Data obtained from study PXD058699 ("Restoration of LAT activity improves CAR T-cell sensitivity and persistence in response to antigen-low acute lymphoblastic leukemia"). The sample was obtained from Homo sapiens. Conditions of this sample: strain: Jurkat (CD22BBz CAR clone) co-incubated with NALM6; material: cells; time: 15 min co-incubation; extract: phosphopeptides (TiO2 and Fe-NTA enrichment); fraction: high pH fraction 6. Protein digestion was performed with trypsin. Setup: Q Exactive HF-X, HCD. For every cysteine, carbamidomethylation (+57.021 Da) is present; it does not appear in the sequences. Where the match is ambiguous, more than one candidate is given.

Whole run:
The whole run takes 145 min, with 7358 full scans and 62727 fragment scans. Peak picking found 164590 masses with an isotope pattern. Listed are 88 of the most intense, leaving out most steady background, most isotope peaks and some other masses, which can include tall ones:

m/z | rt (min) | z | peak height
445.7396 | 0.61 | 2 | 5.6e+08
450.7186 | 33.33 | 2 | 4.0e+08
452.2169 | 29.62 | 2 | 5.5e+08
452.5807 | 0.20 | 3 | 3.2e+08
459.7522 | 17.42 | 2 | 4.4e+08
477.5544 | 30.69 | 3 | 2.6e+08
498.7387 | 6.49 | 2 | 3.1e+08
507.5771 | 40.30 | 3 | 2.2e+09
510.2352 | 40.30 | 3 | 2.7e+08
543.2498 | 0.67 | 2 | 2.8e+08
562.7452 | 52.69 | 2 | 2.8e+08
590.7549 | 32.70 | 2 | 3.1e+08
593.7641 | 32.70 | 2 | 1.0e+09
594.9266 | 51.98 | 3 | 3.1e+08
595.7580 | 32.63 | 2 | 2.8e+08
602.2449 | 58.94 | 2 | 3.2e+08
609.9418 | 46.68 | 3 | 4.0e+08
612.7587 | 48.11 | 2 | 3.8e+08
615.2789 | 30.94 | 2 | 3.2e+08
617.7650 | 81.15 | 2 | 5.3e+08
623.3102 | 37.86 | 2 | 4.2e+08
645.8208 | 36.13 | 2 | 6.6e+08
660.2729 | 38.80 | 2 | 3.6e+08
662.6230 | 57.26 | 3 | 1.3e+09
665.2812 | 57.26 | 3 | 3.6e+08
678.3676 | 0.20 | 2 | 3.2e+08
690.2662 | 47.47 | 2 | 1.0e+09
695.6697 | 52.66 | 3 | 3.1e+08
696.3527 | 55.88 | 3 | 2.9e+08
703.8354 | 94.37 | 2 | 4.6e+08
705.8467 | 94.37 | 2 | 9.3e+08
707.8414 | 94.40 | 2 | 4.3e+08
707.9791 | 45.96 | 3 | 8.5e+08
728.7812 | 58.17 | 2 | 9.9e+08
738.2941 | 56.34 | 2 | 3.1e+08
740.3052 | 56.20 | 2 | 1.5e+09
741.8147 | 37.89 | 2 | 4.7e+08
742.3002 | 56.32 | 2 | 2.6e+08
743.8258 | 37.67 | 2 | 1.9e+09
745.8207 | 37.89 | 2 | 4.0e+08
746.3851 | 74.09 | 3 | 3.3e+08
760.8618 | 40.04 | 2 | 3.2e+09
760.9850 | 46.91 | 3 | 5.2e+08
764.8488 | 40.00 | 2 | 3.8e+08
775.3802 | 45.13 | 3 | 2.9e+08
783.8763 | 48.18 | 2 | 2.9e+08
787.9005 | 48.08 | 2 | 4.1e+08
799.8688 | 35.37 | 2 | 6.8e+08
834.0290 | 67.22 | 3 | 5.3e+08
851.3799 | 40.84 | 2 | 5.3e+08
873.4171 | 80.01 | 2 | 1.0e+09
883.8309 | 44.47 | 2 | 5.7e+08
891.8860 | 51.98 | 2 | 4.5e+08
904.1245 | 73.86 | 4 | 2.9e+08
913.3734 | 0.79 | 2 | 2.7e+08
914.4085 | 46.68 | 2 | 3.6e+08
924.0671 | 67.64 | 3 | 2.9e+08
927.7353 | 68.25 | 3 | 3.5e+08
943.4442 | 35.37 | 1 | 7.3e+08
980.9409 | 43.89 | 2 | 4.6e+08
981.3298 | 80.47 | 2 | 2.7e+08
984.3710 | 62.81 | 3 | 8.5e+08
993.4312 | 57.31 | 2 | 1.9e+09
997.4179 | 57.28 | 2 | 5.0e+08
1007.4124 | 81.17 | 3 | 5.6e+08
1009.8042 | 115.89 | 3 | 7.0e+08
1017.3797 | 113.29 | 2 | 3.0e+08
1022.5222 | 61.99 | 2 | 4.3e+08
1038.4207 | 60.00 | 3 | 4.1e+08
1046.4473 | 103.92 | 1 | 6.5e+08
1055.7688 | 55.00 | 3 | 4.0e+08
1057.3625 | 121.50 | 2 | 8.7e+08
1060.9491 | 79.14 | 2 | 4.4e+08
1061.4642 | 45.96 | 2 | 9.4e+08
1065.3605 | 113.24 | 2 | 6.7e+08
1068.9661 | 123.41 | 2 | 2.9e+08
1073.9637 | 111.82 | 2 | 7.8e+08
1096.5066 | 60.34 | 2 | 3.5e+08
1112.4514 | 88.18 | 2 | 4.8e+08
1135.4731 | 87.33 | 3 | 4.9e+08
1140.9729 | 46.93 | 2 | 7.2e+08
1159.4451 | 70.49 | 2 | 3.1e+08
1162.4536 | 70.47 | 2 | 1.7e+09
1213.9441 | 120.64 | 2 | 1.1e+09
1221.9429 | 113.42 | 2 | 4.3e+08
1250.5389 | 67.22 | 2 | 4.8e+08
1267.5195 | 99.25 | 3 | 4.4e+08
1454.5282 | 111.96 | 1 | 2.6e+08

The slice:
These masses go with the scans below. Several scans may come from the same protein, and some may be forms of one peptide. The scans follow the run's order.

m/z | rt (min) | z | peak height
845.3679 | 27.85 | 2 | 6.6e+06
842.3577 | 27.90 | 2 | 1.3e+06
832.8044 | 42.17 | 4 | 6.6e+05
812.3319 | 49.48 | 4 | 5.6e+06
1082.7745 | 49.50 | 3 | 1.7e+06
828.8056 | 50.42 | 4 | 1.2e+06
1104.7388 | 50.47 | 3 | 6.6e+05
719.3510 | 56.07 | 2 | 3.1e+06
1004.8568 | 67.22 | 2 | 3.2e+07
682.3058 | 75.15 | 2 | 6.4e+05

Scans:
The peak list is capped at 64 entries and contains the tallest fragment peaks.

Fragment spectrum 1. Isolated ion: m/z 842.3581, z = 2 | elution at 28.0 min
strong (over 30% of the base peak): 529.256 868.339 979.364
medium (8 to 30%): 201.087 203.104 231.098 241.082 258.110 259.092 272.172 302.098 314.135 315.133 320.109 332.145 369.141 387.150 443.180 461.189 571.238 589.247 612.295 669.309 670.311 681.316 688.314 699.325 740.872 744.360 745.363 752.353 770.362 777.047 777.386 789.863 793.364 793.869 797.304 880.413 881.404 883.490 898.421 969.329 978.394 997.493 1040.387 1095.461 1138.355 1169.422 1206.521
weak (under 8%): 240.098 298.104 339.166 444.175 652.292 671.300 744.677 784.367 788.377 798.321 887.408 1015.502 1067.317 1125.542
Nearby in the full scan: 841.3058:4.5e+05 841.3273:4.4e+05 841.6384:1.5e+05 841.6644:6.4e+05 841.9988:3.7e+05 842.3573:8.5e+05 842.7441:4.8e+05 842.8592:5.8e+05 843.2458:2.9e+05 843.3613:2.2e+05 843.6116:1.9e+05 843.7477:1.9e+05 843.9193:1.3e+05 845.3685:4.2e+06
Fragment matches:
mz,ion
203.104,b2+
231.098,internal-TE
240.098,internal-EQ-H2O
241.082,internal-EE-H2O
258.110,internal-EQ
259.092,internal-EE
272.172,y2+
314.135,b3-H2O+
332.145,b3+
369.141,internal-EEQ-H2O
387.150,internal-EEQ
443.180,b4-H2O+
461.189,b4+
529.256,y4+
571.238,b5-H2O+
589.247,b5+
612.295,y5-H3PO4+
670.311,b6-H2O+
688.314,b6+
699.325,y6-H3PO4+
770.362,y7-H3PO4+
793.364,precursor-H3PO4++
793.869,precursor-H3PO4++ iso1
797.304,y6+
868.339,y7+
887.408,b8+
898.421,y8-H3PO4+
978.394,y8-H2O+
979.364,y8-NH3+
997.493,y9-H3PO4+
1095.461,y9+
1125.542,y10-H3PO4+
Call: TTEEQVQAST[+79.9663]PCPR - fairly confident

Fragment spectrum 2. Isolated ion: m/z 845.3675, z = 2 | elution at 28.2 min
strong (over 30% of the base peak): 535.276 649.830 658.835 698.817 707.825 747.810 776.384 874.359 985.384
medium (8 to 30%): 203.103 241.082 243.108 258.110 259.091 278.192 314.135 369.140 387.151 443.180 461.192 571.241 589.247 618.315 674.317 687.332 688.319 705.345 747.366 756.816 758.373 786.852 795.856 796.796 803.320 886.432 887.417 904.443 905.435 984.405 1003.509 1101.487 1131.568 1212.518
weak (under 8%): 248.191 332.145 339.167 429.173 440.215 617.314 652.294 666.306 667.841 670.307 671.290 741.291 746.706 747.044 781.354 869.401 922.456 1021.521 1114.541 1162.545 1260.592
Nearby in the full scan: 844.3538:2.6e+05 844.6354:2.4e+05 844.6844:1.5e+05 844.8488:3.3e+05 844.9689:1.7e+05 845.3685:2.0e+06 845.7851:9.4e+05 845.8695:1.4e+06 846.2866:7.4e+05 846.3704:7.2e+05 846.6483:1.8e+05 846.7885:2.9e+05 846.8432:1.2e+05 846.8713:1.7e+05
Compared with scan 1, the neutral mass is about 6.02 Da heavier. The peaks in common include that scan's b2+, b3+, b4+, b5+, b6+ and b8+. Shifted by that mass: scan 1's y2+ to 278.192, y4+ to 535.276, y6+ to 803.320, y7+ to 874.359, y9+ to 1101.487.
Fragment matches:
mz,ion
203.103,b2+
241.082,internal-EE-H2O
258.110,internal-EQ
259.091,internal-EE
278.192,y2+
314.135,b3-H2O+
332.145,b3+
369.140,internal-EEQ-H2O
387.151,internal-EEQ
429.173,y7-NH3++
443.180,b4-H2O+
461.192,b4+
535.276,y4+
571.241,b5-H2O+
589.247,b5+
618.315,y5-H3PO4+
670.307,b6-H2O+
671.290,b6-NH3+
688.319,b6+
705.345,y6-H3PO4+
776.384,y7-H3PO4+
803.320,y6+
869.401,b8-H2O+
874.359,y7+
887.417,b8+
904.443,y8-H3PO4+
984.405,y8-H2O+
985.384,y8-NH3+
1003.509,y9-H3PO4+
1101.487,y9+
1131.568,y10-H3PO4+
1212.518,y10-NH3+
Call: TTEEQVQAST[+79.9663]PCPR[+6.0201] - confident

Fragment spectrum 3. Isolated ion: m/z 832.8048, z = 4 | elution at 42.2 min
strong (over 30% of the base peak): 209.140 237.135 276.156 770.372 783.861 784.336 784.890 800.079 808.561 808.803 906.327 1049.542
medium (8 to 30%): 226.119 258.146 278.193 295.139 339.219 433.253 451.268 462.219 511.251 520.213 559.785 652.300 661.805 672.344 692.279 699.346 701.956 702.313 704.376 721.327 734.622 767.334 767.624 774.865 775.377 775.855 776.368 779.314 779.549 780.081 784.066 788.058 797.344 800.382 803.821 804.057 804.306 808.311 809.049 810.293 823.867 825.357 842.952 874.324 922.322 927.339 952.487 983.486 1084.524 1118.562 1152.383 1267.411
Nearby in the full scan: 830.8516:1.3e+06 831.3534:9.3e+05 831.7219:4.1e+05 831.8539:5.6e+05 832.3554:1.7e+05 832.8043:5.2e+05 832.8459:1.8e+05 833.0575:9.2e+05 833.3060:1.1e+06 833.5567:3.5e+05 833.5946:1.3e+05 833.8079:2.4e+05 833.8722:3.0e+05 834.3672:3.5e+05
Fragment matches:
mz,ion
209.140,a2+
237.135,b2+
258.146,y2-H2O+
276.156,y2+
433.253,b4-H2O+
451.268,b4+
462.219,y4+
692.279,y6+
704.376,b7-H3PO4+
784.336,b7-H2O+
808.311,precursor-H3PO4++++
808.561,precursor-H3PO4++++ iso1
842.952,y21+++
874.324,y16-CH4SO++
906.327,y16++
922.322,y8+
1152.383,y10+
1267.411,y11+
Call: HVTLPSS[+79.9663]PRS[+79.9663]NT[+79.9663]PM[+15.9949]GDKDDDDDDDADEK - tentative / HVTLPS[+79.9663]S[+79.9663]PRSNT[+79.9663]PM[+15.9949]GDKDDDDDDDADEK - doubtful / HVTLPS[+79.9663]SPRS[+79.9663]NT[+79.9663]PM[+15.9949]GDKDDDDDDDADEK - doubtful / HVTLPS[+79.9663]S[+79.9663]PRS[+79.9663]NTPM[+15.9949]GDKDDDDDDDADEK - doubtful
Localization is not certain.

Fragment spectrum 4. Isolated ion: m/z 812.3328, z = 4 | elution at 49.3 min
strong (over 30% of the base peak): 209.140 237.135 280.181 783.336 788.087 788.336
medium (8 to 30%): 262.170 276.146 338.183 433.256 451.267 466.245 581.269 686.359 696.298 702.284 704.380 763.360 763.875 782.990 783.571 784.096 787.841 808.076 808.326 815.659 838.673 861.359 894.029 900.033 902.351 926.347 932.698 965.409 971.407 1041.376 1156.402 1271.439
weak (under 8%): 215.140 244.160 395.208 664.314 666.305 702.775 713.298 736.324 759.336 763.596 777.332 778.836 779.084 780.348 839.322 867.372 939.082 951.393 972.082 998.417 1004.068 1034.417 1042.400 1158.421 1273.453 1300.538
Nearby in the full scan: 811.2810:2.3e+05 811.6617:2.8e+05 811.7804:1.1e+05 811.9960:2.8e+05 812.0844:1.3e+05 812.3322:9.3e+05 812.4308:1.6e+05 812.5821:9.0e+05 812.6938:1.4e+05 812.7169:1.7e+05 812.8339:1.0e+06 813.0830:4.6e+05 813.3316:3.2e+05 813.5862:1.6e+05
Fragment matches:
mz,ion
209.140,a2+
215.140,internal-TL
237.135,b2+
262.170,y2-H2O+
280.181,y2+
338.183,b3+
395.208,y3+
433.256,b4-H2O+
451.267,b4+
466.245,y4+
581.269,y5+
696.298,y6+
702.284,y12++
704.380,b7-H3PO4+
713.298,b12-H2O++
787.841,precursor-H3PO4++++
788.087,precursor-H3PO4++++ iso1
788.336,precursor-H3PO4++++ iso2
808.076,precursor-NH3++++
808.326,precursor-NH3++++ iso1
815.659,y21+++
902.351,y16++
926.347,y8+
932.698,y24+++
1004.068,y26+++
1041.376,y9+
1156.402,y10+
1271.439,y11+
Call: HVTLPSS[+79.9663]PR[+6.0201]SNT[+79.9663]PMGDK[+4.0251]DDDDDDDADEK[+4.0251] - tentative / HVTLPSS[+79.9663]PR[+6.0201]S[+79.9663]NTPMGDK[+4.0251]DDDDDDDADEK[+4.0251] - doubtful / HVTLPS[+79.9663]SPR[+6.0201]SNT[+79.9663]PMGDK[+4.0251]DDDDDDDADEK[+4.0251] - doubtful / HVTLPSSPR[+6.0201]S[+79.9663]NT[+79.9663]PMGDK[+4.0251]DDDDDDDADEK[+4.0251] - doubtful
Localization is not certain.

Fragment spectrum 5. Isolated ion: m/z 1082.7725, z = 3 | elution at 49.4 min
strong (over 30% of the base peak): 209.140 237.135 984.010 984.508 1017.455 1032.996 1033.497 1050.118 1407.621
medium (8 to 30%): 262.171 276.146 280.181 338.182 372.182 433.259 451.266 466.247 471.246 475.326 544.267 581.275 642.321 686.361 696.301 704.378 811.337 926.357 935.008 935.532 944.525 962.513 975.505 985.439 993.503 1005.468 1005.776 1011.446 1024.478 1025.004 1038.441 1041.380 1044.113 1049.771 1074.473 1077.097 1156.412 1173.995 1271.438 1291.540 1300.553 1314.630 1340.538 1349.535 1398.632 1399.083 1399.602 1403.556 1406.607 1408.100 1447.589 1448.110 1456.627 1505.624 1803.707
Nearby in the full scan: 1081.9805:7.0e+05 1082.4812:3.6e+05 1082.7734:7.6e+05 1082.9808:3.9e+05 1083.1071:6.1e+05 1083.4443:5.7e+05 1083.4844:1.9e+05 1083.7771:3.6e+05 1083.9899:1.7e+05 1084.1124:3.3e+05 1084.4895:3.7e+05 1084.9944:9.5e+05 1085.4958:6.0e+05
Fragment matches:
mz,ion
209.140,a2+
237.135,b2+
262.171,y2-H2O+
280.181,y2+
338.182,b3+
433.259,b4-H2O+
451.266,b4+
466.247,y4+
581.275,y5+
696.301,y6+
704.378,b7-H3PO4+
811.337,y7+
926.357,y8+
1041.380,y9+
1050.118,precursor-H3PO4+++
1077.097,precursor-NH3+++
1156.412,y10+
1173.995,y21-H3PO4++
1271.438,y11+
1349.535,y24-H3PO4++
1403.556,y12+
1803.707,y16+
Call: HVTLPSS[+79.9663]PR[+6.0201]SNT[+79.9663]PMGDK[+4.0251]DDDDDDDADEK[+4.0251] - leaning / HVTLPSS[+79.9663]PR[+6.0201]S[+79.9663]NTPMGDK[+4.0251]DDDDDDDADEK[+4.0251] - doubtful / HVTLPS[+79.9663]SPR[+6.0201]SNT[+79.9663]PMGDK[+4.0251]DDDDDDDADEK[+4.0251] - doubtful
Localization is not certain.

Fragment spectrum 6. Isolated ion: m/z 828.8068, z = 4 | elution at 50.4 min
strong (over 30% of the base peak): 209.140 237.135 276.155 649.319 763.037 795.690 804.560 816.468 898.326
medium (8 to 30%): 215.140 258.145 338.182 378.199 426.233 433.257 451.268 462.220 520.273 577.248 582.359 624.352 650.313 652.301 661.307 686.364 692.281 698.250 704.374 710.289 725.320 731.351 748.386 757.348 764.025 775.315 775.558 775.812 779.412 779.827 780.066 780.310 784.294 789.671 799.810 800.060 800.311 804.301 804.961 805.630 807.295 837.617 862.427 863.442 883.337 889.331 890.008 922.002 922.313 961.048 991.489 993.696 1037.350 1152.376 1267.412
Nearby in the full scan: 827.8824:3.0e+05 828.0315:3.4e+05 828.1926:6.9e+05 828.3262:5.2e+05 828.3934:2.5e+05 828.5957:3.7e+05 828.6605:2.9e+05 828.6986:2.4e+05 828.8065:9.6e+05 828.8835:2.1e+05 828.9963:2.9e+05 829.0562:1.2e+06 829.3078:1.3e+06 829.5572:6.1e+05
Fragment matches:
mz,ion
209.140,a2+
215.140,internal-TL
237.135,b2+
258.145,y2-H2O+
276.155,y2+
338.182,b3+
433.257,b4-H2O+
451.268,b4+
462.220,y4+
577.248,y5+
692.281,y6+
698.250,y12++
704.374,b7-H3PO4+
710.289,b12-H3PO4++
784.294,y14++
804.301,precursor-H3PO4++++
807.295,y7+
837.617,y21+++
889.331,y16-H2O++
898.326,y16++
922.313,y8+
1037.350,y9+
1152.376,y10+
1267.412,y11+
Call: HVTLPSS[+79.9663]PRS[+79.9663]NT[+79.9663]PMGDKDDDDDDDADEK - leaning / HVTLPS[+79.9663]SPRS[+79.9663]NT[+79.9663]PMGDKDDDDDDDADEK - doubtful / HVTLPS[+79.9663]S[+79.9663]PRSNT[+79.9663]PMGDKDDDDDDDADEK - doubtful
Localization is not certain.

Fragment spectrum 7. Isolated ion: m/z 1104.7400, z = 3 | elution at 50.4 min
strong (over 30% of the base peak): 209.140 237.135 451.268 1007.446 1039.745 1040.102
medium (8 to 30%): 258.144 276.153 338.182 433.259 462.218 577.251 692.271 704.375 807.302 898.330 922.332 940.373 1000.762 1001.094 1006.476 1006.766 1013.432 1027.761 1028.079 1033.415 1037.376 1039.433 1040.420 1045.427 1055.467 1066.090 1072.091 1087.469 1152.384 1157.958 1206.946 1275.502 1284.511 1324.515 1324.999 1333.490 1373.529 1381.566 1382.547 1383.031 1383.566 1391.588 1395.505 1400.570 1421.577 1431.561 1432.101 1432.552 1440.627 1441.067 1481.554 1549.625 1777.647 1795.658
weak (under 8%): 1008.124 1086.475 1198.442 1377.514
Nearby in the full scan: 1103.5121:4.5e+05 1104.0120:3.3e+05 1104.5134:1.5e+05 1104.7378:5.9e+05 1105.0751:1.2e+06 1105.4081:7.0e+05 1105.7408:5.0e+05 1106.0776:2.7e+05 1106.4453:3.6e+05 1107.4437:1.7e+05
Fragment matches:
mz,ion
209.140,a2+
237.135,b2+
258.144,y2-H2O+
276.153,y2+
338.182,b3+
433.259,b4-H2O+
451.268,b4+
462.218,y4+
577.251,y5+
692.271,y6+
704.375,b7-H3PO4+
807.302,y7+
898.330,y16++
922.332,y8+
1072.091,precursor-H3PO4+++
1152.384,y10+
1206.946,y21-H3PO4++
1377.514,y12-H2O+
1395.505,y12+
1777.647,y16-H2O+
1795.658,y16+
Call: HVTLPSS[+79.9663]PRS[+79.9663]NT[+79.9663]PMGDKDDDDDDDADEK - leaning / HVTLPS[+79.9663]SPRS[+79.9663]NT[+79.9663]PMGDKDDDDDDDADEK - doubtful
Localization is not certain.

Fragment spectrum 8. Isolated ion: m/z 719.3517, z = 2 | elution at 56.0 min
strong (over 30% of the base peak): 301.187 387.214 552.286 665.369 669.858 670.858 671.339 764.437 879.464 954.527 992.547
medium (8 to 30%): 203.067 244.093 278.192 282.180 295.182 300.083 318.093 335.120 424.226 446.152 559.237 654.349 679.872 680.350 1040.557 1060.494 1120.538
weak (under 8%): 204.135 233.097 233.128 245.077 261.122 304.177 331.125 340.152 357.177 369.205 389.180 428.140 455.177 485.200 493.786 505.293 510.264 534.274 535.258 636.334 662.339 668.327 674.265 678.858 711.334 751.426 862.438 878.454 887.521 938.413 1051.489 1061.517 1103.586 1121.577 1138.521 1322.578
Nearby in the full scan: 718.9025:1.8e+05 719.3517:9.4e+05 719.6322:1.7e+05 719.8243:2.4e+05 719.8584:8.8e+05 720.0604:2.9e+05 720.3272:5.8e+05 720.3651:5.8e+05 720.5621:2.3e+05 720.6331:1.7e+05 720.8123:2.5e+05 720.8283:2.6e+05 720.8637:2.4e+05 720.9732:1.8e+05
Fragment matches:
mz,ion
203.067,b2+
295.182,y2+
300.083,b3-H2O+
318.093,b3+
331.125,internal-SDQ
357.177,internal-DQL
424.226,y3+
428.140,b4-H2O+
446.152,b4+
534.274,y4-H2O+
535.258,y4-NH3+
552.286,y4+
559.237,b5+
665.369,y5+
674.265,b6+
764.437,y6+
862.438,y7-NH3+
879.464,y7+
992.547,y8+
1103.586,y9-NH3+
Call: DSDQLDVIQENR[+6.0201] - confident

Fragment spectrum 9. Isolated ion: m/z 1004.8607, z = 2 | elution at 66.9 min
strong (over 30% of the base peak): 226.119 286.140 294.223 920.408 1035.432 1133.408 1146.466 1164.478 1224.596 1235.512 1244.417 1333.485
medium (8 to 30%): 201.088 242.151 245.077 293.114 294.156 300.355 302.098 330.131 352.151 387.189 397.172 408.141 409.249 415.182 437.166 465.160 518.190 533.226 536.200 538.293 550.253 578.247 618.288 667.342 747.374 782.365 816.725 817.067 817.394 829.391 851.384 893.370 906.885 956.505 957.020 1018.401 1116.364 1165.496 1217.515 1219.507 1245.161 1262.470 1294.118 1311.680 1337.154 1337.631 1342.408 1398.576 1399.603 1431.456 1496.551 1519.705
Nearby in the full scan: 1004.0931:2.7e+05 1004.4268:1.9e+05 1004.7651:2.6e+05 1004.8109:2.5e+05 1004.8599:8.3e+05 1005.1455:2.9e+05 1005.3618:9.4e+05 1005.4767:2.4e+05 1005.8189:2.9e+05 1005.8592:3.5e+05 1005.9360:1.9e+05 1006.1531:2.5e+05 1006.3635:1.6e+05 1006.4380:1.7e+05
Fragment matches:
mz,ion
286.140,b3+
294.223,y2+
302.098,internal-GDE
387.189,a4+
397.172,b4-H2O+
408.141,internal-DEY
409.249,y3+
415.182,b4+
465.160,internal-GDEY
538.293,y4+
550.253,a5+
578.247,b5+
667.342,y5+
782.365,y6+
851.384,y7-H3PO4+
1116.364,y8+
1133.408,y9-H3PO4+
1244.417,b11-H3PO4+
1262.470,y10-H3PO4+
1333.485,y11-H3PO4+
1342.408,y10-H2O+
1431.456,y11+
1496.551,y12-H3PO4+
Call: IGDEYAEDS[+79.9663]S[+79.9663]DEEDIR[+6.0201] - confident

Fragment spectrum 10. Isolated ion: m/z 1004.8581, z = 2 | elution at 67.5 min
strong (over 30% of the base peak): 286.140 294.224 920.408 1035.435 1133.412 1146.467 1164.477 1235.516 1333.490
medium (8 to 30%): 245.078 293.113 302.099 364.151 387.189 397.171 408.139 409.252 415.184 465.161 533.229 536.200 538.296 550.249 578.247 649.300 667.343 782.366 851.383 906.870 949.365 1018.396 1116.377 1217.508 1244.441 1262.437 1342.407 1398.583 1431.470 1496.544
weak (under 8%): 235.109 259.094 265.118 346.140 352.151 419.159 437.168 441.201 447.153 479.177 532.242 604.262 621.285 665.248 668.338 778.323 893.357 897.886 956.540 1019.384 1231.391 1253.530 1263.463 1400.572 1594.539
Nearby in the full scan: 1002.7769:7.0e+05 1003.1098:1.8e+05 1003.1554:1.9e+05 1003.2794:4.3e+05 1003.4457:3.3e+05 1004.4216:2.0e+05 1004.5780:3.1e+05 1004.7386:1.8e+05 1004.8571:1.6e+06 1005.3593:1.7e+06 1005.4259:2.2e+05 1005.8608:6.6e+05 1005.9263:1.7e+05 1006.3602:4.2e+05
Same precursor as scan 9. Shared peaks include scan 9's b4+, b5+, y2+, y3+, y4+, y5+, y6+ and y11+.
Fragment matches:
mz,ion
235.109,internal-YA
245.078,internal-DE
259.094,internal-EE
265.118,internal-EY-CO
286.140,b3+
293.113,internal-EY
294.224,y2+
302.099,internal-GDE
346.140,internal-EYA-H2O
364.151,internal-EYA
387.189,a4+
397.171,b4-H2O+
408.139,internal-DEY
409.252,y3+
415.184,b4+
465.161,internal-GDEY
479.177,internal-DEYA
538.296,y4+
550.249,a5+
578.247,b5+
667.343,y5+
778.323,b7+
782.366,y6+
851.383,y7-H3PO4+
893.357,b8+
949.365,y7+
1018.396,y8-H3PO4+
1133.412,y9-H3PO4+
1231.391,y9+
1333.490,y11-H3PO4+
1431.470,y11+
1496.544,y12-H3PO4+
1594.539,y12+
Call: IGDEYAEDS[+79.9663]S[+79.9663]DEEDIR[+6.0201] - confident

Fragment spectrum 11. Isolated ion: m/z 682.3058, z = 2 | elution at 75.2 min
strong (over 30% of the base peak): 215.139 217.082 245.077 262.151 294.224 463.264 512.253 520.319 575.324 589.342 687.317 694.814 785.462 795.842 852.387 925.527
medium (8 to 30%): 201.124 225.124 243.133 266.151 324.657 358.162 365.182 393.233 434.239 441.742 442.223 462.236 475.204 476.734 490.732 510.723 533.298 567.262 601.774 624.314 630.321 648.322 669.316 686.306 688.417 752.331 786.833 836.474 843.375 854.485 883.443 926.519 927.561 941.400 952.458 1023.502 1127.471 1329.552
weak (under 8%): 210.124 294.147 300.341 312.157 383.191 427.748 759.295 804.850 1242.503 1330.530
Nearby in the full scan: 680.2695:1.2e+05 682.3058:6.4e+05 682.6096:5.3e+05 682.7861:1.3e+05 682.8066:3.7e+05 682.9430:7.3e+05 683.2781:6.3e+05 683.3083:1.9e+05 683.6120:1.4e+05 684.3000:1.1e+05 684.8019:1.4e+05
Fragment matches:
mz,ion
215.139,a2+
225.124,b2-H2O+
243.133,b2+
294.224,y2+
383.191,b4-H3PO4+
393.233,y7-H3PO4++
442.223,y7++
476.734,y8-H3PO4++
512.253,y9-H3PO4++
520.319,y4+
589.342,y5-H3PO4+
687.317,y5+
785.462,y7-H3PO4+
883.443,y7+
952.458,y8-H3PO4+
1023.502,y9-H3PO4+
Call: ELAS[+79.9663]PVS[+79.9663]PELR[+6.0201] - confident

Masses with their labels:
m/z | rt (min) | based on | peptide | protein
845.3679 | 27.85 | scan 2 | TTEEQVQAST[+79.9663]PCPR[+6.0201] | BOP1
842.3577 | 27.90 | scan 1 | TTEEQVQAST[+79.9663]PCPR | BOP1
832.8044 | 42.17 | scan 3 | HVTLPSS[+79.9663]PRS[+79.9663]NT[+79.9663]PM[+15.9949]GDKDDDDDDDADEK (site uncertain) | UBR4
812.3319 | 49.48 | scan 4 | HVTLPSS[+79.9663]PR[+6.0201]SNT[+79.9663]PMGDK[+4.0251]DDDDDDDADEK[+4.0251] (site uncertain) | UBR4
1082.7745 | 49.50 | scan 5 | HVTLPSS[+79.9663]PR[+6.0201]SNT[+79.9663]PMGDK[+4.0251]DDDDDDDADEK[+4.0251] (site uncertain) | UBR4
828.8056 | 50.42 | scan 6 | HVTLPSS[+79.9663]PRS[+79.9663]NT[+79.9663]PMGDKDDDDDDDADEK (site uncertain) | UBR4
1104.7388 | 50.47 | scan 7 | HVTLPSS[+79.9663]PRS[+79.9663]NT[+79.9663]PMGDKDDDDDDDADEK (uncertain) | UBR4, if the peptide is right
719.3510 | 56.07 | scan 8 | DSDQLDVIQENR[+6.0201] | UBR4
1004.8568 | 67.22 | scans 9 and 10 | IGDEYAEDS[+79.9663]S[+79.9663]DEEDIR[+6.0201] | BOP1
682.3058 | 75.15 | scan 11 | ELAS[+79.9663]PVS[+79.9663]PELR[+6.0201] | UBR4

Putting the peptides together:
- Scans 1, 2, 9 and 10: 2 peptides of Ribosome biogenesis protein BOP1 (BOP1, Q14137). These scans cover residues 97-110 and 118-133 of its 746 residues.
- Scans 3, 4, 5, 6, 8 and 11: 3 peptides of E3 ubiquitin-protein ligase UBR4 (UBR4, Q5T4S7). These scans cover residues 175-185, 1478-1489 and 2713-2740 of its 5183 residues. Scan 7 may belong here too.